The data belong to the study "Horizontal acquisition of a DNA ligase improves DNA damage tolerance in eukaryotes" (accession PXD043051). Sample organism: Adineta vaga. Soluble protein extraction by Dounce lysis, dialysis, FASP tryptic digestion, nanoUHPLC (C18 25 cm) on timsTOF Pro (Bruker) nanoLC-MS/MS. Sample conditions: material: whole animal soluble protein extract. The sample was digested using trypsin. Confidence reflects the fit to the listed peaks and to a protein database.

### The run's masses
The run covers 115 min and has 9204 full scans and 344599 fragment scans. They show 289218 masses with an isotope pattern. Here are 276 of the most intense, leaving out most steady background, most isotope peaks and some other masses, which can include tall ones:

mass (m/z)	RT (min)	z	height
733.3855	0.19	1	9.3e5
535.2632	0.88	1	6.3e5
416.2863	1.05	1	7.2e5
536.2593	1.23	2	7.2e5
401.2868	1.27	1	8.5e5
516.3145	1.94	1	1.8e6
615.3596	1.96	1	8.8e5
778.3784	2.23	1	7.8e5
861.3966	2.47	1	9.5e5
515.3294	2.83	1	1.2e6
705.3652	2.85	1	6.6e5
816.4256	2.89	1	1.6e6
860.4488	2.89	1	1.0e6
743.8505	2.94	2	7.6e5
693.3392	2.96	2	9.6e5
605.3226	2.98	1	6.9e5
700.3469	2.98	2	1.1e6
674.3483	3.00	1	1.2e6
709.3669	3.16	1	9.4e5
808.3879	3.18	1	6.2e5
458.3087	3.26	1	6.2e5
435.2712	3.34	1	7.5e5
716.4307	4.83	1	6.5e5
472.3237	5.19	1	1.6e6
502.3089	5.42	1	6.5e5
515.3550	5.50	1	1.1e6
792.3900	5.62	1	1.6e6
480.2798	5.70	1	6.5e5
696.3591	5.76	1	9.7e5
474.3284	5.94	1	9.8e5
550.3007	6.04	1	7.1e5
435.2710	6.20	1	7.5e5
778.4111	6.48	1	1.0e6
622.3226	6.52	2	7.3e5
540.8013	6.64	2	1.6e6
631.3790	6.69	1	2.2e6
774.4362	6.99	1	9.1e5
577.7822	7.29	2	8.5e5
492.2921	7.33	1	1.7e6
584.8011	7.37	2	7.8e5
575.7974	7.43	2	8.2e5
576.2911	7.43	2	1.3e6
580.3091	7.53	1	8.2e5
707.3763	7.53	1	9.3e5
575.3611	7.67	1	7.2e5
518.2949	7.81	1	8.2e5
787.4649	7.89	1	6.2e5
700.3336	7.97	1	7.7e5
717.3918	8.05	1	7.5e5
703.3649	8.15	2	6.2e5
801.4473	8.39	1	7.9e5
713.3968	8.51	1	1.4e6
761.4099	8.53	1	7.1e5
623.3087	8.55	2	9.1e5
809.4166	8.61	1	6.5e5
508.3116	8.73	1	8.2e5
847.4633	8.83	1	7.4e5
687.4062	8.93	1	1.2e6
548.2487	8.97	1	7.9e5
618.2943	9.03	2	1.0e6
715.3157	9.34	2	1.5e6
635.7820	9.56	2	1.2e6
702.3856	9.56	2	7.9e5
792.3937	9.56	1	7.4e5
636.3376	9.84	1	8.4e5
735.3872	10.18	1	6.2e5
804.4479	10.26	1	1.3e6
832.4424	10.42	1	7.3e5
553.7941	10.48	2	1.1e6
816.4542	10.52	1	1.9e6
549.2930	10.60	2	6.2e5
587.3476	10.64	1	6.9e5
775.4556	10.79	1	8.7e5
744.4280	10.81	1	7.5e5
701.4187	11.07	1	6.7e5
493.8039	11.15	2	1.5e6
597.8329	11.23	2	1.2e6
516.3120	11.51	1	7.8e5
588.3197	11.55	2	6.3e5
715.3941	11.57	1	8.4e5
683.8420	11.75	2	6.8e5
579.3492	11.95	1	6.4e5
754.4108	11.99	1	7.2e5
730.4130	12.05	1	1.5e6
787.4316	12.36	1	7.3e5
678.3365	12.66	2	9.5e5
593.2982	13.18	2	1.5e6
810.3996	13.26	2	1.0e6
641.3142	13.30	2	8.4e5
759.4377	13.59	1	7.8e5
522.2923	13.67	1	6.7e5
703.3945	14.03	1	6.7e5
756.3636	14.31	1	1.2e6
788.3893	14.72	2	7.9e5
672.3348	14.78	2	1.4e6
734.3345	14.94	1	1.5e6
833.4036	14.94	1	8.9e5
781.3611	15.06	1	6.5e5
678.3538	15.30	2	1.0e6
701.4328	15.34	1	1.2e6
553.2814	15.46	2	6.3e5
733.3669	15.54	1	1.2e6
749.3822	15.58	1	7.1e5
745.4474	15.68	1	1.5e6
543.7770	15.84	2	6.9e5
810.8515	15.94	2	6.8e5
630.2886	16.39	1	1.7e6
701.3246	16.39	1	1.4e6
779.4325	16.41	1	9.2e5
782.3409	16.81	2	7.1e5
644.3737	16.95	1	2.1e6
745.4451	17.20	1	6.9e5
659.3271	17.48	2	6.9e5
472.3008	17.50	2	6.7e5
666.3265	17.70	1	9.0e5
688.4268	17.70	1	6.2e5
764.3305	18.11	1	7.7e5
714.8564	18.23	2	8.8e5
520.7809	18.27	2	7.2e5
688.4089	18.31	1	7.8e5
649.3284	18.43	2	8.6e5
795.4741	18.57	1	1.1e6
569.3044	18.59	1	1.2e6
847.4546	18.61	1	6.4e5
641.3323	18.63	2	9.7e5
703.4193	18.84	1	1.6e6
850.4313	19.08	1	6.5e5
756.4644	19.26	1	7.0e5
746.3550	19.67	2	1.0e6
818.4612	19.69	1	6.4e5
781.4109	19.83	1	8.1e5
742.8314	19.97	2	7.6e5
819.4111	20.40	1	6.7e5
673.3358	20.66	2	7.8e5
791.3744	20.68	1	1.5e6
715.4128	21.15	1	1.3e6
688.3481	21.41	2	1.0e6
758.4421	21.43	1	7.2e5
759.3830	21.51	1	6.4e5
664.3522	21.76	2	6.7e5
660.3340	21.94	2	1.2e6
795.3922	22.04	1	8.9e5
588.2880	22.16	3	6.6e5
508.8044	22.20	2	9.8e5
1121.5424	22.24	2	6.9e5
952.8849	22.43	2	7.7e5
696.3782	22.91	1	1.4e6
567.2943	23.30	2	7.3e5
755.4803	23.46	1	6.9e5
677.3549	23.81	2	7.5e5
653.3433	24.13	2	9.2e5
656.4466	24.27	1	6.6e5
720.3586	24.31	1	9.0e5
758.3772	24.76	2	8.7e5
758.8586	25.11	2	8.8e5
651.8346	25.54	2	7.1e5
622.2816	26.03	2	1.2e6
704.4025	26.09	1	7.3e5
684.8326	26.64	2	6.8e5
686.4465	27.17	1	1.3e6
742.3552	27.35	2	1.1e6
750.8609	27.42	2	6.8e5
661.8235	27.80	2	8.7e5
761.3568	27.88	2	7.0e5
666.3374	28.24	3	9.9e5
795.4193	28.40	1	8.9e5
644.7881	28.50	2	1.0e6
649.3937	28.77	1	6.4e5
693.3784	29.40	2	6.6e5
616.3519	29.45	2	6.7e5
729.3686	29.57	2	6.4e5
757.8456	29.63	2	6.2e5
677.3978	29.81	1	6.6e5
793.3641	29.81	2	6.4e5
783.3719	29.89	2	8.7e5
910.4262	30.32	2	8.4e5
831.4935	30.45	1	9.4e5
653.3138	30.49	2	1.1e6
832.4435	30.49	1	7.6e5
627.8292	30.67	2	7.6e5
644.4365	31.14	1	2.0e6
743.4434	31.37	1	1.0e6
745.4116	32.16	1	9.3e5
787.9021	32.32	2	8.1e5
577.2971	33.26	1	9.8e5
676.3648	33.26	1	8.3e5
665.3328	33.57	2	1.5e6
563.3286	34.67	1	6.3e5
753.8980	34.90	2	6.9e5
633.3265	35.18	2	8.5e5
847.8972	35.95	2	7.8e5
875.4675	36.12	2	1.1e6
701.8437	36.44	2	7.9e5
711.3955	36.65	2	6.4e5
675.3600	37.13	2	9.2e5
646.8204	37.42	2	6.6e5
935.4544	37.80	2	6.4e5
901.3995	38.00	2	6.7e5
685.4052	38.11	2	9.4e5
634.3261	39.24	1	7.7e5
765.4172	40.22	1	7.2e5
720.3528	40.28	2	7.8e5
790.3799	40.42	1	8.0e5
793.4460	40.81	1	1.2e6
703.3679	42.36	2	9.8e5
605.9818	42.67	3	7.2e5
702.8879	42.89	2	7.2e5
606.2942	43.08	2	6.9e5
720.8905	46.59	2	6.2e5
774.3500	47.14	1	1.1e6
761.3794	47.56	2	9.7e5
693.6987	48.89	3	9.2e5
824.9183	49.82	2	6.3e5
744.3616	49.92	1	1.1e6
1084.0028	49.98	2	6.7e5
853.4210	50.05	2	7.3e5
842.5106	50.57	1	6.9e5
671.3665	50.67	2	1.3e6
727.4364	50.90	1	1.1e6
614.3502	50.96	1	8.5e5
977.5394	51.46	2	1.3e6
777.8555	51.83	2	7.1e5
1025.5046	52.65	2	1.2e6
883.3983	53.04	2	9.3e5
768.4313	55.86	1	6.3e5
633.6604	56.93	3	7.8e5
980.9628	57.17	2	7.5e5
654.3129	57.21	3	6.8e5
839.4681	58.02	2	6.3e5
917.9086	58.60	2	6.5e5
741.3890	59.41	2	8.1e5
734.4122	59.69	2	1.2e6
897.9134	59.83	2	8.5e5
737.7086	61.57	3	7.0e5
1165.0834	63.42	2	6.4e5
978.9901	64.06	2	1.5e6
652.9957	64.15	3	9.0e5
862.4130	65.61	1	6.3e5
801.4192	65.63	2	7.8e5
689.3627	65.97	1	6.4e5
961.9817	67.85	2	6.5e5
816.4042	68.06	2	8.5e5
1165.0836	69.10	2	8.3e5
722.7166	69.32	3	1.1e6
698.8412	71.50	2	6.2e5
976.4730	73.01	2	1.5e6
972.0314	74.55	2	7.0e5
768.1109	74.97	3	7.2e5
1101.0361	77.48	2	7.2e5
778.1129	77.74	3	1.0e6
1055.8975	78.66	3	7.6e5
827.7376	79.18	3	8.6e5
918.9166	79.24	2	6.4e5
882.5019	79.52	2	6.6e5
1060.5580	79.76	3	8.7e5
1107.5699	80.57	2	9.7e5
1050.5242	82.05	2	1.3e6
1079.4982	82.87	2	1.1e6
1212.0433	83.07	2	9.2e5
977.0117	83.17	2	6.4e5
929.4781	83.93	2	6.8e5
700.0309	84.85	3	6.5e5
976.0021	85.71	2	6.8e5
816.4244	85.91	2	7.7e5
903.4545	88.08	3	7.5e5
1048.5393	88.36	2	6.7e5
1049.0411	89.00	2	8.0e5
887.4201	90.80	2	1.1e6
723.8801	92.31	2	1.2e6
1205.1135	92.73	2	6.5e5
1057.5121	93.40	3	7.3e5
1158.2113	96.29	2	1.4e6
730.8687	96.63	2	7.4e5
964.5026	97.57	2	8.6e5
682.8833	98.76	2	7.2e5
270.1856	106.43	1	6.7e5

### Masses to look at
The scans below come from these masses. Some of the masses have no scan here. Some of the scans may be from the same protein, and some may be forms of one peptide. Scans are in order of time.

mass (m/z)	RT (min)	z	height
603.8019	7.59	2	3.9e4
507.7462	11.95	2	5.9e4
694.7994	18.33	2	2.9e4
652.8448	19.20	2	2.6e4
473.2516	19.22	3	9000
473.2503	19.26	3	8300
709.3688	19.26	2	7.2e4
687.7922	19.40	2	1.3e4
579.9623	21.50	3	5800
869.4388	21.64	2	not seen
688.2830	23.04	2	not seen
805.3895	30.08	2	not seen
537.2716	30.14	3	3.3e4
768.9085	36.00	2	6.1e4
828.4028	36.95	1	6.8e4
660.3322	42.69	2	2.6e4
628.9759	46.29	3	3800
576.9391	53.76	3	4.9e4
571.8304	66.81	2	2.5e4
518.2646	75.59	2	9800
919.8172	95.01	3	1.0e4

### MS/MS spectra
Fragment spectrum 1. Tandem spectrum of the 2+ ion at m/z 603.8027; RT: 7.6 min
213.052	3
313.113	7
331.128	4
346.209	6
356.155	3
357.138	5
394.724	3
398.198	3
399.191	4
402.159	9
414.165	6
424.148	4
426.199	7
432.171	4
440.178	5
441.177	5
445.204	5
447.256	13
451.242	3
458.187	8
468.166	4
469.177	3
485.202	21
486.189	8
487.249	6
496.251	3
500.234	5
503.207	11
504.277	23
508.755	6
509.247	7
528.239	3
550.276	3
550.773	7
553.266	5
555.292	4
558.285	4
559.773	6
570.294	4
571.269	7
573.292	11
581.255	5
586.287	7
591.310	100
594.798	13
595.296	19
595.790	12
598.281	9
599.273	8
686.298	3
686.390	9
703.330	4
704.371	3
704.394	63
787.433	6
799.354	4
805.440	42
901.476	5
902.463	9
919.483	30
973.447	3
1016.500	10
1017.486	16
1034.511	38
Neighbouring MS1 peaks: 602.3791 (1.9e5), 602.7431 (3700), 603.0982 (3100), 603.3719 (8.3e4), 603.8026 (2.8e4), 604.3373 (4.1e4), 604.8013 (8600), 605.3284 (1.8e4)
Peak identities: 591.31 [y6] | 704.39 [y7] | 805.44 [y8] | 1034.51 [y10] | 919.48 [y9] | 504.28 [y5] | 485.20 [b5-H2O] | 595.30 [parent-H2O(2+)+i] | 1017.49 [y10-NH3] | 594.80 [parent-H2O(2+)] | 447.26 [y4] | 503.21 [b5] | 573.29 [y6-H2O] | 1016.50 [y10-H2O] | 402.16 [b4] | 902.46 [y9-NH3] | 598.28 [b6-H2O] | 509.25 [y10-NH3(2+)] | 508.76 [y10-H2O(2+)] | 787.43 [y8-H2O] | 559.77 [y11-NH3(2+)] | 487.25 [y5-NH3] | 346.21 [y3] | 901.48 [y9-H2O] | 703.33 [b7] | 432.17 [internal TDNT] | 686.30 [b7-NH3] | 451.24 [y9-H2O(2+)]
Possible sequences:
1) ATDNTLSGTQAK (confidence 99%)

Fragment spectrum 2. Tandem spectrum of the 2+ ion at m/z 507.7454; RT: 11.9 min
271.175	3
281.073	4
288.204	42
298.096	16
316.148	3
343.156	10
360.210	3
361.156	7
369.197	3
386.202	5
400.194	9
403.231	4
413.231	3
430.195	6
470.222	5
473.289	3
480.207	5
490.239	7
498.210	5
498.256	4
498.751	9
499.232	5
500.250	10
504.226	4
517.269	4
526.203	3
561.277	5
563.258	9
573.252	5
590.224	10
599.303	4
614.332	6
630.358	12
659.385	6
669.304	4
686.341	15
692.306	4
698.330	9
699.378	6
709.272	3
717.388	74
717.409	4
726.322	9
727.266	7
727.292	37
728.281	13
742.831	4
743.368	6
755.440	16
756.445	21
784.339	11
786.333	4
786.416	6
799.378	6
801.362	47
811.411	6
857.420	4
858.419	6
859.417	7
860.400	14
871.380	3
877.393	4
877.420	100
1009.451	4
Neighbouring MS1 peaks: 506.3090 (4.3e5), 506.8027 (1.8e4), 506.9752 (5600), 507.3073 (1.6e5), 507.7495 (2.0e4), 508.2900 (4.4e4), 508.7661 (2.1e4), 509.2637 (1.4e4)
Peak identities: 877.42 [y7] | 717.39 [y6] | 288.20 [y2] | 727.29 [b6] | 298.10 [b2] | 860.40 [y7-NH3] | 630.36 [y5] | 500.25 [y4-NH3] | 859.42 [y7-H2O] | 361.16 [internal C[+57.0215]SL] | 430.20 [internal SLND] | 699.38 [y6-H2O] | 480.21 [b4-H2O] | 498.21 [b4] | 386.20 [y3-NH3] | 499.23 [parent-NH3(2+)] | 470.22 [a4] | 517.27 [y4] | 403.23 [y3] | 709.27 [b6-H2O] | 271.18 [y2-NH3]
Possible sequences:
1) HC[+57.0215]SLNDLR (confidence 99%)

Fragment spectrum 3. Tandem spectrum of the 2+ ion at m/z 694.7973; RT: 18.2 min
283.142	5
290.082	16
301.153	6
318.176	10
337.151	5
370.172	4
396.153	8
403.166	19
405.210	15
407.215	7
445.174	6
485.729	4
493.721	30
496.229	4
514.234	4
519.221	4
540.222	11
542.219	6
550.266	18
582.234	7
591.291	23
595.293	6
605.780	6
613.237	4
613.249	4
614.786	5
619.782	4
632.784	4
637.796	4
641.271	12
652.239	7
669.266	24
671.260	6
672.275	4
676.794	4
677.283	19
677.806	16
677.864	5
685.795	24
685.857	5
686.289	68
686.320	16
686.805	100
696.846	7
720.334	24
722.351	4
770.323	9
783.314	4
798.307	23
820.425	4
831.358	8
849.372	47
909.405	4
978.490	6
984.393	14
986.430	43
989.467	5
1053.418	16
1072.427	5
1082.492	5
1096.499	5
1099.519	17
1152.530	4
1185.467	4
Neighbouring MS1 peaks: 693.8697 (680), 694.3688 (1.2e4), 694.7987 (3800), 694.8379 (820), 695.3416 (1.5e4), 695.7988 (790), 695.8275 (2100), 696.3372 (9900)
Peak identities: none made
Possible sequences: no reliable match

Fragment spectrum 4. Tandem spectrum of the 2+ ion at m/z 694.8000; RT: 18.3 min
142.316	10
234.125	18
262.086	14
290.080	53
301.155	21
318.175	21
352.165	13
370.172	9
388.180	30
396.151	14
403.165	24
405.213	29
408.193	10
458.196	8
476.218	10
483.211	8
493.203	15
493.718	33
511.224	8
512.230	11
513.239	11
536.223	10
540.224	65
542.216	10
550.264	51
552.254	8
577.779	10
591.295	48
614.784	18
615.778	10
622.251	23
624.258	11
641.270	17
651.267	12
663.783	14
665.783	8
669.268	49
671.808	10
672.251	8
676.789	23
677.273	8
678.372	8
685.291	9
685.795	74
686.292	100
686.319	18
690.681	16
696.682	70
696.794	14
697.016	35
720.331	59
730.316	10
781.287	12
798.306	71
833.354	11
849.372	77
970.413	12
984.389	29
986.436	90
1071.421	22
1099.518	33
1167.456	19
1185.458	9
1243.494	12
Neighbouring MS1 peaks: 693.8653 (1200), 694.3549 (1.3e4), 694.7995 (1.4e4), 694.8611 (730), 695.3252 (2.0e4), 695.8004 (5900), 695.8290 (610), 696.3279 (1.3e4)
Peak identities: none made
Possible sequences: no reliable match

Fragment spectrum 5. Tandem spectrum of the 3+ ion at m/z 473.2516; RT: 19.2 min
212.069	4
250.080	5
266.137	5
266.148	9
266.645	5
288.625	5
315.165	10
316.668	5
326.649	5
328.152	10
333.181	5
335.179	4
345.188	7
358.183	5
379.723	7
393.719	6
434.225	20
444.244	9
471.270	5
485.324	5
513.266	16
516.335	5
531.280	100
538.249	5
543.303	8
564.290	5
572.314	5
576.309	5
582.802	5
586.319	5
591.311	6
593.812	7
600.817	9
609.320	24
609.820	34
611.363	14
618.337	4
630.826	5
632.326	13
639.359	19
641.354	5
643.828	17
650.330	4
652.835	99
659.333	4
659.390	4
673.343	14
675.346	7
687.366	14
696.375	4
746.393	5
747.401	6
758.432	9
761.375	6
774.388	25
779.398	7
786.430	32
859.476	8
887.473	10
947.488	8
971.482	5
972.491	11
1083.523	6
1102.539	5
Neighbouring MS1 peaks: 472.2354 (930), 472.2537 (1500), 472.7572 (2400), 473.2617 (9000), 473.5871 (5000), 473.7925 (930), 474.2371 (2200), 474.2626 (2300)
Peak identities: 531.28 [y5] | 652.84 [y12(2+)] | 609.82 [y11(2+)+i] | 786.43 [b7] | 609.32 [y11(2+)] | 434.23 [y4] | 639.36 [b6] | 643.83 [y12-H2O(2+)] | 513.27 [y5-H2O] | 611.36 [a6] | 632.33 [y6] | 887.47 [b8] | 328.15 [internal PTE] | 315.17 [b3] | 758.43 [a7] | 444.24 [b8(2+)] | 947.49 [y9] | 779.40 [y7] | 393.72 [b7(2+)] | 471.27 [b4] | 333.18 [y3] | 358.18 [internal SNR] | 316.67 [y6(2+)]
Possible sequences:
1) LSNRPAFTPTEGK (confidence 99%)

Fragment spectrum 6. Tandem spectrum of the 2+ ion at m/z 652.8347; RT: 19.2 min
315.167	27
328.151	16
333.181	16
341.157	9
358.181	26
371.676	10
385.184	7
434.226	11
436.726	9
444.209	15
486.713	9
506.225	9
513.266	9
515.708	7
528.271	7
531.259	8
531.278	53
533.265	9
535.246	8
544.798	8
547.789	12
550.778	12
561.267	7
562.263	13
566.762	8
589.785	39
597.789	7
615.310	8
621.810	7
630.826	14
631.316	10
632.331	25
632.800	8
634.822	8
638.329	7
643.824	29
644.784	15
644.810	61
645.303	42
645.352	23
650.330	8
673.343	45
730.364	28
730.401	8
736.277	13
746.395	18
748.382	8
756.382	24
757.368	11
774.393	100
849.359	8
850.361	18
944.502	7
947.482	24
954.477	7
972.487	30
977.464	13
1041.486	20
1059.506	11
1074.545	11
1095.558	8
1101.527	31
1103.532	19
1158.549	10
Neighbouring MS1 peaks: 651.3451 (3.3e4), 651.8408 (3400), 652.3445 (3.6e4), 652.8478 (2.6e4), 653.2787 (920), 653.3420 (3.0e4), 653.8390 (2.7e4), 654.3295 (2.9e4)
Compared with scan 5, the neutral mass is about 113.08 Da lighter. The peaks in common include that scan's y3, y4, y5, y6 and y9. Moved by the same mass: that scan's b7 to 673.34 (b6 here), b8 to 774.39 (b7 here).
Peak identities: 774.39 [b7] | 531.28 [y5] | 673.34 [b6] | 1101.53 [b10] | 972.49 [b9] | 643.82 [parent-H2O(2+)] | 315.17 [y3-H2O] | 358.18 [b3] | 632.33 [y6] | 756.38 [b7-H2O] | 947.48 [y9] | 645.35 [a6] | 746.40 [a7] | 328.15 [internal PTE] | 333.18 [y3] | 434.23 [y4] | 757.37 [b7-NH3] | 1158.55 [b11] | 513.27 [y5-H2O] | 341.16 [b3-NH3] | 615.31 [y6-NH3] | 944.50 [a9] | 954.48 [b9-H2O]
Possible sequences:
1) SNRPAFTPTEGK (confidence 99%)

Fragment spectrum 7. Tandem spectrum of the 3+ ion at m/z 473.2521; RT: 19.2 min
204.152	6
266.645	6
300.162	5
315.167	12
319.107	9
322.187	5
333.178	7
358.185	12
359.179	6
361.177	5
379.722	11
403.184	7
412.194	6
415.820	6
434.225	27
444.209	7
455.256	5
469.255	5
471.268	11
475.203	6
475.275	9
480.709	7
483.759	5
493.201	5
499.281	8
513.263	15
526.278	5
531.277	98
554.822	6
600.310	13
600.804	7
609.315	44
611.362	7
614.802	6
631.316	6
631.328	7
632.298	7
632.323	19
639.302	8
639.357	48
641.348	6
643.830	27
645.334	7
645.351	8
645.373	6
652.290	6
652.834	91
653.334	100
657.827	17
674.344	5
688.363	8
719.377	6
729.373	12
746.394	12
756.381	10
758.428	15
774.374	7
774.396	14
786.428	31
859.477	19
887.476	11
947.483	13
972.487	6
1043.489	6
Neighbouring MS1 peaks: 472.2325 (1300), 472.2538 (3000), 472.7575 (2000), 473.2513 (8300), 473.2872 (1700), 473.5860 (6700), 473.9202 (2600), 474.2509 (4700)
Same precursor as scan 5 and at about the same time. Recurring here: that scan's b8, y3, y4, y5, y6, y9, y11(2+) and y12(2+).
Peak identities: 653.33 [y12(2+)+i] | 531.28 [y5] | 652.83 [y12(2+)] | 639.36 [b6] | 609.32 [y11(2+)] | 786.43 [b7] | 643.83 [y12-H2O(2+)] | 434.23 [y4] | 859.48 [a8] | 632.32 [y6] | 513.26 [y5-H2O] | 758.43 [a7] | 947.48 [y9] | 600.31 [y11-H2O(2+)] | 358.19 [internal SNR] | 315.17 [b3] | 887.48 [b8] | 471.27 [b4] | 600.80 [y11-NH3(2+)] | 333.18 [y3] | 611.36 [a6] | 483.76 [b9-H2O(2+)]
Possible sequences:
1) LSNRPAFTPTEGK (confidence 99%)

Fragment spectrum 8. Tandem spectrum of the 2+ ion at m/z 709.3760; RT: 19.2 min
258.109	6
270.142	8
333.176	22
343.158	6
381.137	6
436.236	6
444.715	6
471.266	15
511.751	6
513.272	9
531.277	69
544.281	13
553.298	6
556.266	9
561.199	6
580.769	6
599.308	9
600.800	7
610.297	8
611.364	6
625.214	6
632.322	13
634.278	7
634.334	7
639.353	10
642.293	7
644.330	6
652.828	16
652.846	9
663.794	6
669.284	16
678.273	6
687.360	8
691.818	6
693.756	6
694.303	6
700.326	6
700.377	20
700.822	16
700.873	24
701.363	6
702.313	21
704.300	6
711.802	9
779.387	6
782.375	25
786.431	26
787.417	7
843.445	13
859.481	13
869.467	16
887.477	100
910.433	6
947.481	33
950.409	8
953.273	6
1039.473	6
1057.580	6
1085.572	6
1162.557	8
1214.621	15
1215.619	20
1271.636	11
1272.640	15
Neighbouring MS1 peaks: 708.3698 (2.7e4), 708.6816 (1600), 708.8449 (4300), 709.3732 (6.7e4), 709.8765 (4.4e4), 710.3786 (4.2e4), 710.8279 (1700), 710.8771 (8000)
The same neutral mass as scan 7, in a different charge state and at about the same time. Recurring here: scan 7's b6, b7, b8, y3, y5, y6, y9 and y12(2+).
Peak identities: 887.48 [b8] | 531.28 [y5] | 947.48 [y9] | 786.43 [b7] | 700.87 [parent-NH3(2+)] | 333.18 [y3] | 1215.62 [b11+i] | 700.38 [parent-H2O(2+)] | 869.47 [b8-H2O] | 652.83 [y12(2+)] | 471.27 [b4] | 1272.64 [b12+i] | 1214.62 [b11] | 859.48 [a8] | 632.32 [y6] | 1271.64 [b12] | 639.35 [b6] | 599.31 [b11-NH3(2+)] | 513.27 [y5-H2O] | 600.80 [y11-NH3(2+)] | 1085.57 [b10] | 644.33 [y12-NH3(2+)] | 611.36 [a6] | 1057.58 [a10] | 779.39 [y7]
Possible sequences:
1) LSNRPAFTPTEGK (confidence 99%)

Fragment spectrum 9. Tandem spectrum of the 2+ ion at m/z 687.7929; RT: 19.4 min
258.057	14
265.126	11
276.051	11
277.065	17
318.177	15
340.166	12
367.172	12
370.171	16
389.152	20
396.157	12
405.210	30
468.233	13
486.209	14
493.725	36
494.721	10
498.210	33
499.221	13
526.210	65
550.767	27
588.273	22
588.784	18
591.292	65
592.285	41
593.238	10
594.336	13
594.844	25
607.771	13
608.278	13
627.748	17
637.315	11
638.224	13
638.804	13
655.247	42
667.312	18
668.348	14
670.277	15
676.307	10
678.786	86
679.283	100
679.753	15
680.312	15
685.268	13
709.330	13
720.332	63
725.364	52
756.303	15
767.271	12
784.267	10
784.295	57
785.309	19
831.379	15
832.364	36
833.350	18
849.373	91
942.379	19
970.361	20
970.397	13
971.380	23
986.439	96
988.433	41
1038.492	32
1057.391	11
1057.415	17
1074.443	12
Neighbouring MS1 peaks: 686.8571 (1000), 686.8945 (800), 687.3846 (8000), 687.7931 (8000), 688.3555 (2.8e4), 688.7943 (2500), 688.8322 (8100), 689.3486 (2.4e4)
Peak identities: 679.28 [parent-NH3(2+)] | 986.44 [y8] | 849.37 [y7] | 678.79 [parent-H2O(2+)] | 526.21 [b4] | 591.29 [y5] | 720.33 [y6] | 784.30 [b6] | 655.25 [b5] | 493.73 [y8(2+)] | 498.21 [a4] | 405.21 [y4] | 970.36 [b7] | 389.15 [b3] | 942.38 [a7] | 1057.42 [b8] | 756.30 [a6] | 831.38 [y7-H2O] | 318.18 [y3] | 258.06 [b2-H2O] | 608.28 [y10(2+)+i] | 607.77 [y10(2+)]
Possible sequences:
1) C[+57.0215]DIHEEWSNGK (confidence 99%)

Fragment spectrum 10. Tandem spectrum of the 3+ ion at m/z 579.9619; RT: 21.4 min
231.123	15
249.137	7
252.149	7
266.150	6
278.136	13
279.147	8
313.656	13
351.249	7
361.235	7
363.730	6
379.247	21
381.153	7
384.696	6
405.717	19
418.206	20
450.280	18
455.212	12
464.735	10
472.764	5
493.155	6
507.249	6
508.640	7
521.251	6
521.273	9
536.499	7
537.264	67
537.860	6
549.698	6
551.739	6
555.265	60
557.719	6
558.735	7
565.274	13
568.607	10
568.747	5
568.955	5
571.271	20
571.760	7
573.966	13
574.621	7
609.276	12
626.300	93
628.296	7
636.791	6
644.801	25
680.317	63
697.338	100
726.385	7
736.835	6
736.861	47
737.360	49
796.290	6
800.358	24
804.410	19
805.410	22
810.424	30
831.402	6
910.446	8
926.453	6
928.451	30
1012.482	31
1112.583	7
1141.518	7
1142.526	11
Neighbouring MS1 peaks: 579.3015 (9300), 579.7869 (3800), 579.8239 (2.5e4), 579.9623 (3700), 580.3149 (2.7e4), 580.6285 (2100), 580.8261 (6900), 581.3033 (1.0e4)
Peak identities: 697.34 [y6] | 626.30 [y5] | 537.26 [y14(3+)] | 680.32 [y12(2+)] | 555.27 [y4] | 737.36 [y13(2+)+i] | 736.86 [y13(2+)] | 1012.48 [y9] | 928.45 [b8] | 810.42 [y7] | 644.80 [y11(2+)] | 379.25 [b3] | 418.21 [y3] | 571.27 [y10(2+)] | 405.72 [y7(2+)] | 450.28 [b4] | 278.14 [y4(2+)] | 313.66 [y5(2+)] | 573.97 [parent-H2O(3+)] | 609.28 [y5-NH3] | 464.74 [b8(2+)] | 521.27 [b9(2+)] | 910.45 [b8-H2O] | 351.25 [a3] | 1141.52 [y10] | 249.14 [b2-NH3] | 381.15 [internal HQD] | 726.39 [b6] | 1112.58 [b10] | 361.24 [b3-H2O]
Possible sequences:
1) KHLAFESDLAAHQDR (confidence 99%)

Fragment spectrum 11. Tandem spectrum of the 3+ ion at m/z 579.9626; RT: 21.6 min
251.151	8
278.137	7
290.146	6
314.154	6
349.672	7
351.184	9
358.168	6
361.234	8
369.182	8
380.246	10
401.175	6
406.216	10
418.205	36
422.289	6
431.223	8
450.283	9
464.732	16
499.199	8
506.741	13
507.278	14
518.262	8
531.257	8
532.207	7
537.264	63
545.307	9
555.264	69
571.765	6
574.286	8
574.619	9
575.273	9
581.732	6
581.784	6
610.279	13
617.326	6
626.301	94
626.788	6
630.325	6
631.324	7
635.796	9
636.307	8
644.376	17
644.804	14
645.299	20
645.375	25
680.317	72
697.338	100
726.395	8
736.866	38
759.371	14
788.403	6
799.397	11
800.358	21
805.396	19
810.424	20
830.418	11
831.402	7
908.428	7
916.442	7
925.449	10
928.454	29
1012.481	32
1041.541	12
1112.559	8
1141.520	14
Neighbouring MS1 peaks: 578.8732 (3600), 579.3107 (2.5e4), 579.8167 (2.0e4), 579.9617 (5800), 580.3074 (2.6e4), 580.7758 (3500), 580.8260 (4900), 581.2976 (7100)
Same precursor as scan 10 and at about the same time. The peaks in common include that scan's y6, y7, y9, y10, y11(2+), y12(2+), y13(2+) and y14(3+).
Peak identities: 697.34 [y6] | 626.30 [y5] | 680.32 [y12(2+)] | 555.26 [y4] | 537.26 [y14(3+)] | 736.87 [y13(2+)] | 418.21 [y3] | 1012.48 [y9] | 928.45 [b8] | 810.42 [y7] | 805.40 [y14(2+)] | 464.73 [b8(2+)] | 1141.52 [y10] | 644.80 [y11(2+)] | 506.74 [y9(2+)] | 1041.54 [b9] | 925.45 [y8] | 450.28 [b4] | 574.62 [parent-NH3(3+)+i] | 635.80 [y11-H2O(2+)] | 361.23 [b3-H2O] | 726.40 [b6] | 251.15 [internal HL] | 574.29 [parent-NH3(3+)] | 278.14 [y4(2+)] | 908.43 [y8-NH3] | 290.15 [y2] | 422.29 [a4] | 401.18 [y3-NH3]
Possible sequences:
1) KHLAFESDLAAHQDR (confidence 99%)

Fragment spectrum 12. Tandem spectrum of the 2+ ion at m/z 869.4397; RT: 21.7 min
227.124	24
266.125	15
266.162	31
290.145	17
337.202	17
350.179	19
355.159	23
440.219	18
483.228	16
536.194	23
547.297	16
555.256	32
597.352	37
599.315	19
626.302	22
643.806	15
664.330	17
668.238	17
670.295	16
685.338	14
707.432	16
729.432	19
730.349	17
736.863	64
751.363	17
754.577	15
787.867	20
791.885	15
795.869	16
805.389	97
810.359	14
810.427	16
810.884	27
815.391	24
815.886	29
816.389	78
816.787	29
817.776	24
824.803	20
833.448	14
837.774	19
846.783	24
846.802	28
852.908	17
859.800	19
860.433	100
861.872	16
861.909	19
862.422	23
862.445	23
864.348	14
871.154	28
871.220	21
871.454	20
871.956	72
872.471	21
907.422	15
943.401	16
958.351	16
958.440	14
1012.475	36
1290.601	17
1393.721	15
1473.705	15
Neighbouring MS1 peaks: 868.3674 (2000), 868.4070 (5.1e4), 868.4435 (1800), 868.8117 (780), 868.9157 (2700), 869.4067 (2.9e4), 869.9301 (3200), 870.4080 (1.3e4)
The same neutral mass as scan 10, at another charge and at about the same time. Recurring here: that scan's y4, y5, y7, y9 and y13(2+).
Peak identities: 860.43 [parent-H2O(2+)] | 805.39 [y14(2+)] | 736.86 [y13(2+)] | 597.35 [b5] | 1012.48 [y9] | 555.26 [y4] | 266.16 [b2] | 626.30 [y5] | 290.15 [y2] | 810.43 [y7] | 907.42 [y8-H2O]
Possible sequences:
1) KHLAFESDLAAHQDR (confidence 95%)

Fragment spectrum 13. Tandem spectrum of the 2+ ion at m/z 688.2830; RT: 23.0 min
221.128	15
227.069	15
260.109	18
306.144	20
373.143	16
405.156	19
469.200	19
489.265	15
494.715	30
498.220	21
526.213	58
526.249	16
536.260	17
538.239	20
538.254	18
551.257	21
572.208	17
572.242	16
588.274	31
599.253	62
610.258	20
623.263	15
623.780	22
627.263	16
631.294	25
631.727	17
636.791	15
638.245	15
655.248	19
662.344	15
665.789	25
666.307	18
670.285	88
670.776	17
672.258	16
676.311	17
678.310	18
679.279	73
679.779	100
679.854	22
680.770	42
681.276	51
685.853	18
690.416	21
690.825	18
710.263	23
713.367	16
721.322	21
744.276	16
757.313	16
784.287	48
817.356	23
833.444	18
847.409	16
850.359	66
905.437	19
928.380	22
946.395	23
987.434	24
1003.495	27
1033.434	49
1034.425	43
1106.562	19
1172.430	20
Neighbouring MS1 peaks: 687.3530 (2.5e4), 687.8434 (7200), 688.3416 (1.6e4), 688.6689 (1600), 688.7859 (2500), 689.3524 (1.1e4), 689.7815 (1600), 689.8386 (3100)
Against scan 9, the neutral mass is about 0.98 Da heavier. The peaks in common include scan 9's b4, b5 and b6. Moved by the same mass: scan 9's y6 to 721.32, y7 to 850.36, y8 to 987.43.
Peak identities: 679.78 [parent-NH3(2+)] | 679.28 [parent-H2O(2+)] | 850.36 [y7] | 599.25 [y10-H2O(2+)] | 526.21 [b4] | 784.29 [b6] | 987.43 [y8] | 721.32 [y6] | 1172.43 [b9] | 655.25 [b5]
Possible sequences:
1) C[+57.0215]DIHEEWSN[+0.9840]GK (confidence 65%)
2) something else (confidence 35%)

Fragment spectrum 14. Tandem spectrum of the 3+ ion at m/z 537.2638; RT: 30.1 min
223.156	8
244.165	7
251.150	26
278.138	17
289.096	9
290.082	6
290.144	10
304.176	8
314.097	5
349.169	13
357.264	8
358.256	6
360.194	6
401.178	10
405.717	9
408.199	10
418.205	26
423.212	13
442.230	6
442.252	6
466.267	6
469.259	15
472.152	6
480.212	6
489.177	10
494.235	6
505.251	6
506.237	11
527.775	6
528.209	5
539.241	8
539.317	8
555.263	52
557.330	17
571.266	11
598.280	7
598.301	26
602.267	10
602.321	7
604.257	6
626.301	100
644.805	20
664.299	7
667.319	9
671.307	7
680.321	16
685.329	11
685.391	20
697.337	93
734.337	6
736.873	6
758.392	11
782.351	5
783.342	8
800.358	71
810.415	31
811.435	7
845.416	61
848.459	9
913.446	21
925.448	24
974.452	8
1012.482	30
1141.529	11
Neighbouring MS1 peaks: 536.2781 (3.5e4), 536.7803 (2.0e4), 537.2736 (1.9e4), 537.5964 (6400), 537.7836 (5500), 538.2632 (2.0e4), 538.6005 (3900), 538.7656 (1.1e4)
Compared with scan 10, the neutral mass is about 128.09 Da lighter. Recurring here: that scan's y7, y7(2+), y9, y10, y10(2+), y11(2+), y12(2+) and y13(2+). Moved by the same mass: scan 10's b3 to 251.15 (b2 here), b6 to 598.30 (b5 here), b8 to 800.36 (b7 here).
Peak identities: 626.30 [y5] | 697.34 [y6] | 800.36 [b7] | 555.26 [y4] | 810.42 [y7] | 1012.48 [y9] | 598.30 [b5] | 251.15 [b2] | 418.21 [y3] | 925.45 [y8] | 913.45 [b8] | 644.81 [y11(2+)] | 278.14 [y4(2+)] | 680.32 [y12(2+)] | 469.26 [b4] | 349.17 [y6(2+)] | 1141.53 [y10] | 571.27 [y10(2+)] | 685.33 [b6] | 401.18 [y3-NH3] | 290.14 [y2] | 408.20 [internal AAHQ] | 667.32 [b6-H2O] | 405.72 [y7(2+)] | 304.18 [b3-H2O] | 223.16 [a2] | 671.31 [y12-H2O(2+)] | 736.87 [y13(2+)] | 782.35 [b7-H2O]
Possible sequences:
1) HLAFESDLAAHQDR (confidence 99%)

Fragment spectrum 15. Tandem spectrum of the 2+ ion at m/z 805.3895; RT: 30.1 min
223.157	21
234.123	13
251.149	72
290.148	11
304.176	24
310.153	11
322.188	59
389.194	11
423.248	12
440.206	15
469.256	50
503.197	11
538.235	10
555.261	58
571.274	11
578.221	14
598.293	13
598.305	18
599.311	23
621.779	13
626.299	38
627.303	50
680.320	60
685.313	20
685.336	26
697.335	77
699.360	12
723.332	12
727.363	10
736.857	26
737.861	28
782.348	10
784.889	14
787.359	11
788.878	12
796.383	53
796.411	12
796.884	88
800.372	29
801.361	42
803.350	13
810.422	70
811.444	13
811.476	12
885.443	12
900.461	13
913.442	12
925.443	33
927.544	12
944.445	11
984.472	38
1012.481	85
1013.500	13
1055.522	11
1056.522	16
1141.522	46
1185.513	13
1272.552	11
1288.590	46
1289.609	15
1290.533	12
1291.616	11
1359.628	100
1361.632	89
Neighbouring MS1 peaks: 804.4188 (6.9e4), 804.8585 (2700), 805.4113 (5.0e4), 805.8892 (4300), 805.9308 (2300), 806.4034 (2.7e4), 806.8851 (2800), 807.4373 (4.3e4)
The same neutral mass as scan 14, in a different charge state and at about the same time. The peaks in common include that scan's y6, y7, y8, y9, y10, y10(2+), y12(2+) and y13(2+).
Peak identities: 1359.63 [y12] | 796.88 [parent-NH3(2+)] | 1012.48 [y9] | 697.34 [y6] | 251.15 [b2] | 810.42 [y7] | 680.32 [y12(2+)] | 322.19 [b3] | 555.26 [y4] | 796.38 [parent-H2O(2+)] | 469.26 [b4] | 1288.59 [y11] | 1141.52 [y10] | 984.47 [b9] | 626.30 [y5] | 925.44 [y8] | 800.37 [b7] | 685.34 [b6] | 736.86 [y13(2+)] | 304.18 [b3-H2O] | 223.16 [a2] | 598.29 [b5] | 913.44 [b8] | 885.44 [a8] | 1055.52 [b10] | 571.27 [y10(2+)] | 290.15 [y2] | 538.24 [y4-NH3] | 782.35 [b7-H2O]
Possible sequences:
1) HLAFESDLAAHQDR (confidence 99%)

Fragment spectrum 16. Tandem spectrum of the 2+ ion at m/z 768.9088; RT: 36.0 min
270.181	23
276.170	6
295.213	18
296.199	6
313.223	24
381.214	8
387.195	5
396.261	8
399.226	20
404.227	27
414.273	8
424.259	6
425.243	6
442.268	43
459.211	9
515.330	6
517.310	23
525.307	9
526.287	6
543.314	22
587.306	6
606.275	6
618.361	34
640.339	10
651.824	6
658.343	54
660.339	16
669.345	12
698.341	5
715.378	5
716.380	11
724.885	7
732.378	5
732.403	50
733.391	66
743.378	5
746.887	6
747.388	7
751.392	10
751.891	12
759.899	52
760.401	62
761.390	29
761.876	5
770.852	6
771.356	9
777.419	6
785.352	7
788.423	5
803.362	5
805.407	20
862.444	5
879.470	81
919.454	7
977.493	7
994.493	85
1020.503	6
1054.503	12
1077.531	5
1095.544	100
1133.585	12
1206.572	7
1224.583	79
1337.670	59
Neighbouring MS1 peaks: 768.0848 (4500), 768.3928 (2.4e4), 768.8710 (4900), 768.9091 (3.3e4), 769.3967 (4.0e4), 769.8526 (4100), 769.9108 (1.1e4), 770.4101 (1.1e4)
Peak identities: 1095.54 [y9] | 994.49 [y8] | 879.47 [y7] | 1224.58 [y10] | 733.39 [y12(2+)] | 760.40 [parent-NH3(2+)] | 1337.67 [y11] | 658.34 [b6] | 759.90 [parent-H2O(2+)] | 732.40 [y6] | 442.27 [b4] | 618.36 [y5] | 404.23 [y3] | 313.22 [b3] | 517.31 [y4] | 543.31 [b5] | 805.41 [b7] | 295.21 [b3-H2O] | 660.34 [y11-H2O(2+)] | 1133.59 [b10] | 669.35 [y11(2+)] | 640.34 [b6-H2O] | 459.21 [internal LETD] | 525.31 [b5-H2O] | 414.27 [a4] | 919.45 [b8] | 1206.57 [y10-H2O] | 526.29 [b5-NH3] | 1020.50 [b9] | 425.24 [b4-NH3] | 777.42 [a7] | 276.17 [y2] | 424.26 [b4-H2O] | 296.20 [b3-NH3] | 387.20 [y3-NH3] | 1077.53 [y9-H2O] | 715.38 [y6-NH3] | 862.44 [y7-NH3]
Possible sequences:
1) AKLETDFNTLQTR (confidence 99%)

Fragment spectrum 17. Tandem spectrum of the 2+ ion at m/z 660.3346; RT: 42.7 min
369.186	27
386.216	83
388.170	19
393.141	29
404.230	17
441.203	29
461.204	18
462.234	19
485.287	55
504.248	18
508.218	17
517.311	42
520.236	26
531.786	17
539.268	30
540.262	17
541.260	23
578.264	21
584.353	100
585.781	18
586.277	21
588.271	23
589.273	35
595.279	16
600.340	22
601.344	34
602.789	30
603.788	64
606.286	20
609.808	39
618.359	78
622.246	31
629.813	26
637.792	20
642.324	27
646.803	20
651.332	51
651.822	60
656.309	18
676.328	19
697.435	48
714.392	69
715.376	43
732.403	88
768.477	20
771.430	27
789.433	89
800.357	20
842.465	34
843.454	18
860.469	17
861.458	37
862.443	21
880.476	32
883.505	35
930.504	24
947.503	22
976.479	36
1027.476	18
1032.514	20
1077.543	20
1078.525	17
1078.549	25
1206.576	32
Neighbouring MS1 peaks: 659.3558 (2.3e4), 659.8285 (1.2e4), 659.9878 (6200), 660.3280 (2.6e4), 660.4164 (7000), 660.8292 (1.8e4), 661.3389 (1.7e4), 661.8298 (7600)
Peak identities: 386.22 [y3-H2O] | 714.39 [y6] | 603.79 [y10(2+)] | 651.82 [parent-NH3(2+)] | 651.33 [parent-H2O(2+)] | 517.31 [y4] | 861.46 [y7] | 976.48 [y8] | 1206.58 [y10] | 539.27 [y9(2+)] | 441.20 [b4-H2O] | 1078.55 [y9+i] | 588.27 [b5-H2O] | 600.34 [y5] | 606.29 [b5] | 1077.54 [y9] | 1027.48 [b9-NH3] | 843.45 [y7-H2O] | 404.23 [y3] | 595.28 [y10-NH3(2+)]
Possible sequences:
1) LETDFNT[-18.0106]LQTR (confidence 40%)
2) LETD[-18.0106]FNTLQTR (confidence 25%)
3) something else (confidence 35%)

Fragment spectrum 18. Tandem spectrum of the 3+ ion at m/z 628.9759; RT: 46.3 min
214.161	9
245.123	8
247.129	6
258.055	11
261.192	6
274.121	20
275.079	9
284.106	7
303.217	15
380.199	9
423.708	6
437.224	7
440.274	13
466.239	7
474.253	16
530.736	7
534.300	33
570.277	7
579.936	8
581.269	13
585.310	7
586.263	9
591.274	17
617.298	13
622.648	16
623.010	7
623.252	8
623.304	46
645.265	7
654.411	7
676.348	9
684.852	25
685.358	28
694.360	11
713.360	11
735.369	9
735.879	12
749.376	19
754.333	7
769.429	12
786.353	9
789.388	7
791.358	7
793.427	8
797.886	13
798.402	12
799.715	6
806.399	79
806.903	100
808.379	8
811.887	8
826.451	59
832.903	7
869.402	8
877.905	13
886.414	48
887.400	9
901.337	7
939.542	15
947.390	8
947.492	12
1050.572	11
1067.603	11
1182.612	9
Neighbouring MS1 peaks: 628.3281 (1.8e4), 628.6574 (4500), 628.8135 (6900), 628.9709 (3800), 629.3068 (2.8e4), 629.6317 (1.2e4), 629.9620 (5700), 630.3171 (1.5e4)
Peak identities: 806.90 [y13(2+)+i] | 806.40 [y13(2+)] | 826.45 [y7] | 886.41 [y14(2+)] | 623.30 [parent-NH3(3+)] | 534.30 [y9(2+)] | 685.36 [y11(2+)+i] | 684.85 [y11(2+)] | 274.12 [b2] | 749.38 [y12(2+)] | 591.27 [y14(3+)] | 303.22 [y2] | 939.54 [y8] | 877.91 [y14-NH3(2+)] | 440.27 [y3] | 797.89 [y13-NH3(2+)] | 769.43 [y6] | 1067.60 [y9] | 1050.57 [y9-NH3] | 676.35 [y11-NH3(2+)] | 275.08 [internal C[+57.0215]N] | 1182.61 [y10] | 654.41 [y5]
Possible sequences:
1) IC[+57.0215]NEWDQLGDLTHKR (confidence 99%)

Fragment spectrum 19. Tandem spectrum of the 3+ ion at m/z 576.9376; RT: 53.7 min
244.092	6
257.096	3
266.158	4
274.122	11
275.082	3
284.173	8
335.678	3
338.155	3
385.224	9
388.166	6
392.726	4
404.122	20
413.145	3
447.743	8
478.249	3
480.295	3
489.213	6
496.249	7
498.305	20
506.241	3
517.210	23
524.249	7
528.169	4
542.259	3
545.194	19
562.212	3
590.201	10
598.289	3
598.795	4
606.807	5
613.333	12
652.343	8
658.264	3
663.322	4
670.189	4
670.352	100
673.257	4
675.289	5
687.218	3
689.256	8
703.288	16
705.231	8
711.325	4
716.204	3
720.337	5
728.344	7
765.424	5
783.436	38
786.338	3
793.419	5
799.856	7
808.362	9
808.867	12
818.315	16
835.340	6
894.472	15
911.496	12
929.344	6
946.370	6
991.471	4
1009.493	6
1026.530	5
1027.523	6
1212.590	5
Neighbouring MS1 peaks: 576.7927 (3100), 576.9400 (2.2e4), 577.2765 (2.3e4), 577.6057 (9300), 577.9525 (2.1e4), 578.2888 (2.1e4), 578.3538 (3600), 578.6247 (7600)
Relative to scan 18, the neutral mass is about 156.11 Da lighter. Shared peaks include that scan's b2. Shifted by that mass, divided by the ion's charge: scan 18's y5 to 498.31 (y4 here), y8 to 783.44 (y7 here), y9 to 911.50 (y8 here), y11(2+) to 606.81 (y10(2+) here), y13(2+) to 728.34 (y12(2+) here).
Peak identities: 670.35 [y6] | 783.44 [y7] | 517.21 [b4] | 404.12 [internal C[+57.0215]NE] | 498.31 [y4] | 818.32 [b6] | 703.29 [b5] | 894.47 [y8-NH3] | 911.50 [y8] | 613.33 [y5] | 808.87 [y13(2+)+i] | 274.12 [b2] | 590.20 [internal C[+57.0215]NEW] | 385.22 [y3] | 808.36 [y13(2+)] | 447.74 [y8-NH3(2+)] | 652.34 [y6-H2O] | 284.17 [y2] | 728.34 [y12(2+)] | 799.86 [y13-NH3(2+)] | 1009.49 [y9-NH3] | 946.37 [b7] | 929.34 [b7-NH3] | 244.09 [internal NE] | 388.17 [b3] | 489.21 [a4] | 765.42 [y7-H2O] | 606.81 [y10(2+)] | 1026.53 [y9] | 1212.59 [y10] | 675.29 [a5] | 598.80 [y10-NH3(2+)+i] | 480.30 [y4-H2O] | 598.29 [y10-NH3(2+)] | 335.68 [y6(2+)] | 275.08 [internal C[+57.0215]N]
Possible sequences:
1) IC[+57.0215]NEWDQLGDLTHK (confidence 99%)

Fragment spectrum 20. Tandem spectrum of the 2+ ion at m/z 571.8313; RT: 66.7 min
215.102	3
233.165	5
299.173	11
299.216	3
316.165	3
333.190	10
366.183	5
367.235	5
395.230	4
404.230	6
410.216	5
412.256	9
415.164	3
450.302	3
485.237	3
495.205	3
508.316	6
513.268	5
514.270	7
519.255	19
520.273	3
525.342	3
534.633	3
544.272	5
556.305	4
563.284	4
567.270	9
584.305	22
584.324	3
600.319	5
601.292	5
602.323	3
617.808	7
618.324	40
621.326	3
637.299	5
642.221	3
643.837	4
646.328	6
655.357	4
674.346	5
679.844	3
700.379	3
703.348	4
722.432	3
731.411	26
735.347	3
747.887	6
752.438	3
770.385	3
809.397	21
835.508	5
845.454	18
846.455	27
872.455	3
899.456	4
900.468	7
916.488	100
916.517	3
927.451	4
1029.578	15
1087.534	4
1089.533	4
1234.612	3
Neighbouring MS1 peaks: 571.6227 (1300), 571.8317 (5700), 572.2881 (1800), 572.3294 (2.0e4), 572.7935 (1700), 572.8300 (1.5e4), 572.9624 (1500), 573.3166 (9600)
Peak identities: 916.49 [y8] | 618.32 [y5] | 731.41 [y6] | 519.26 [y4] | 845.45 [y7] | 1029.58 [y9] | 299.17 [internal IAN] | 333.19 [y2] | 412.26 [b4] | 404.23 [y3] | 508.32 [b5-NH3] | 601.29 [y5-NH3] | 600.32 [y5-H2O] | 395.23 [b4-NH3] | 899.46 [y8-NH3] | 525.34 [b5] | 316.17 [y2-NH3] | 215.10 [internal VD]
Possible sequences:
1) LIANIVDAWK (confidence 99%)

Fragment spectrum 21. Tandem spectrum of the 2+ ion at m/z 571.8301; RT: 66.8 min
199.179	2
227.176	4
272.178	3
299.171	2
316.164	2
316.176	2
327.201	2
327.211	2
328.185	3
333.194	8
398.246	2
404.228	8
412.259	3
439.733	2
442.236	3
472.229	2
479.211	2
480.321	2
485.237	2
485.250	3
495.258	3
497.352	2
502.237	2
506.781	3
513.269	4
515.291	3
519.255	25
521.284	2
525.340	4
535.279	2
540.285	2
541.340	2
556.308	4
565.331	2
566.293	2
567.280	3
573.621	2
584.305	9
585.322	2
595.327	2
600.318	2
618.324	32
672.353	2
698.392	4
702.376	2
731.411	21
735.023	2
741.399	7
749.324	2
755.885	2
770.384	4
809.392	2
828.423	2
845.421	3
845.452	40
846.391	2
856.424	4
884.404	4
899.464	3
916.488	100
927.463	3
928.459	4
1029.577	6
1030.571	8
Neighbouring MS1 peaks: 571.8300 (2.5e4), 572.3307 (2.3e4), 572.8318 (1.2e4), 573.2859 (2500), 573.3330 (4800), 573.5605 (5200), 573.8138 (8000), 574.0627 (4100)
Same precursor as scan 20 and at about the same time. Recurring here: that scan's y2, y3, y4, y5, y6, y7, y8 and y9.
Peak identities: 916.49 [y8] | 845.45 [y7] | 618.32 [y5] | 519.26 [y4] | 731.41 [y6] | 404.23 [y3] | 333.19 [y2] | 1029.58 [y9] | 525.34 [b5] | 227.18 [b2] | 328.19 [internal IVD] | 515.29 [y9(2+)] | 899.46 [y8-NH3] | 506.78 [y9-NH3(2+)] | 412.26 [b4] | 828.42 [y7-NH3] | 299.17 [internal IAN] | 199.18 [a2] | 327.20 [internal NIV] | 316.16 [y2-NH3] | 600.32 [y5-H2O] | 502.24 [y4-NH3]
Possible sequences:
1) LIANIVDAWK (confidence 99%)

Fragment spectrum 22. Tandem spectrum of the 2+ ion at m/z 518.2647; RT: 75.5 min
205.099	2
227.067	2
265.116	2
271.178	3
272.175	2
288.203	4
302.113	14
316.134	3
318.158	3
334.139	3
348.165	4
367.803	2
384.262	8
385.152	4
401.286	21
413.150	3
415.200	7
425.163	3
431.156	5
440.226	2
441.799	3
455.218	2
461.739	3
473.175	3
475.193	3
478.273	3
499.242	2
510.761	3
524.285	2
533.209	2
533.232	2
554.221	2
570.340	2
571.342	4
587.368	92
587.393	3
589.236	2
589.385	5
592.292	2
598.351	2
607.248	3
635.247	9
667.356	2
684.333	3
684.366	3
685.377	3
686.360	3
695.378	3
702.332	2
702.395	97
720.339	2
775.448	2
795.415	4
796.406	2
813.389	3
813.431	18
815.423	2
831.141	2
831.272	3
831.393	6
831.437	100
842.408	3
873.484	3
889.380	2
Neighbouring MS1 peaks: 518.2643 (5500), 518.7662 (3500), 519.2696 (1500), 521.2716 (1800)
Peak identities: 831.44 [y6] | 702.40 [y5] | 587.37 [y4] | 401.29 [y3] | 813.43 [y6-H2O] | 302.11 [internal DW] | 635.25 [b5] | 384.26 [y3-NH3] | 415.20 [internal DWL] | 431.16 [b4-H2O] | 288.20 [y2] | 607.25 [a5] | 271.18 [y2-NH3] | 334.14 [b3] | 316.13 [b3-H2O] | 205.10 [b2] | 570.34 [y4-NH3]
Possible sequences:
1) GFEDWLLR (confidence 99%)

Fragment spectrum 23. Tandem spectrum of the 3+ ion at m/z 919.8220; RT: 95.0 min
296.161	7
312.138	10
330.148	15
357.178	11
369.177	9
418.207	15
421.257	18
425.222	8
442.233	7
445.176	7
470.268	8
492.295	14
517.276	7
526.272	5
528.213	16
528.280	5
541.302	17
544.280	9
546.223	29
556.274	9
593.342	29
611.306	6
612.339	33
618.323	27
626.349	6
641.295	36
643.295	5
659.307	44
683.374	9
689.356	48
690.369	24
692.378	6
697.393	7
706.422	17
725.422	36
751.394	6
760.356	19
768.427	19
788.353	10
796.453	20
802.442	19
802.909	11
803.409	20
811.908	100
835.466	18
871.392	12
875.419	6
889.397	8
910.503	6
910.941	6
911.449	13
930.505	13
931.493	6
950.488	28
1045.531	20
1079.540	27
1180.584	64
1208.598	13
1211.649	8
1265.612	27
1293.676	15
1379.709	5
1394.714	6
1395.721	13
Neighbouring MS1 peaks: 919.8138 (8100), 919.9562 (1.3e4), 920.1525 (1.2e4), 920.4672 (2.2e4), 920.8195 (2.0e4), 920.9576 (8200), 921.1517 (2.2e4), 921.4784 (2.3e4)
Peak identities: 689.36 [y6] | 725.42 [b7] | 612.34 [b6] | 1265.61 [y11] | 618.32 [y5] | 796.45 [b8] | 1045.53 [y9] | 802.44 [y7] | 541.30 [b5] | 418.21 [y3] | 930.51 [y8] | 1208.60 [y10] | 357.18 [b3] | 470.27 [b4] | 517.28 [y4] | 442.23 [internal EQIA]
Possible sequences:
1) VEQIAAIAQELNVLGYDQIATVN[+0.9840]QR (confidence 55%)
2) VEQIAAIAQELNVLGYDQIATVNQ[+0.9840]R (confidence 45%)

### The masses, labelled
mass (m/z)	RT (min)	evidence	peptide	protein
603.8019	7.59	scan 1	ATDNTLSGTQAK	Uncharacterized protein (A0A814HG20)
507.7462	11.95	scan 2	HC[+57.0215]SLNDLR	Uncharacterized protein (A0A814HG20)
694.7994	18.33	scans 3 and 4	unassigned	-
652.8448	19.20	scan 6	SNRPAFTPTEGK	Uncharacterized protein (A0A814HG20)
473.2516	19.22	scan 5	LSNRPAFTPTEGK	Uncharacterized protein (A0A814HG20)
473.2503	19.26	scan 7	LSNRPAFTPTEGK	Uncharacterized protein (A0A814HG20)
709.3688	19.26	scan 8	LSNRPAFTPTEGK	Uncharacterized protein (A0A814HG20)
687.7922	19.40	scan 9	C[+57.0215]DIHEEWSNGK	Uncharacterized protein (A0A814HG20)
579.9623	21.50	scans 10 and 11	KHLAFESDLAAHQDR	Uncharacterized protein (A0A814HG20)
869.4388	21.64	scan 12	KHLAFESDLAAHQDR	Uncharacterized protein (A0A814HG20)
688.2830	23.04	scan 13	C[+57.0215]DIHEEWSN[+0.9840]GK (uncertain)	Uncharacterized protein (A0A814HG20), if the peptide is right
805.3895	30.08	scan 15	HLAFESDLAAHQDR	Uncharacterized protein (A0A814HG20)
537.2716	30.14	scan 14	HLAFESDLAAHQDR	Uncharacterized protein (A0A814HG20)
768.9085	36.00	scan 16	AKLETDFNTLQTR	Uncharacterized protein (A0A814HG20)
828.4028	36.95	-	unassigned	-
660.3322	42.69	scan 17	LETDFNT[-18.0106]LQTR (only a guess)	Uncharacterized protein (A0A814HG20), if the peptide is right
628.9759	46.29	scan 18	IC[+57.0215]NEWDQLGDLTHKR	Uncharacterized protein (A0A814HG20)
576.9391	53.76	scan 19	IC[+57.0215]NEWDQLGDLTHK	Uncharacterized protein (A0A814HG20)
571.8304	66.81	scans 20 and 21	LIANIVDAWK	Uncharacterized protein (A0A814HG20)
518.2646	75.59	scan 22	GFEDWLLR	Uncharacterized protein (A0A814HG20)
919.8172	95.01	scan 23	VEQIAAIAQELNVLGYDQIATVN[+0.9840]QR (site uncertain)	Uncharacterized protein (A0A814HG20)

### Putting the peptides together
- Scans 1, 2, 5, 6, 7, 8, 9, 10, 11, 12, 14, 15, 16, 18, 19, 20, 21, 22 and 23: 13 peptides of Uncharacterized protein (XAT740_LOCUS13639, A0A814HG20, Adineta ricciae). These scans cover residues 328-339, 359-371, 374-396, 404-411, 430-440, 451-458, 463-502 and 506-520 of its 918 residues. Scans 13 and 17 may belong here too.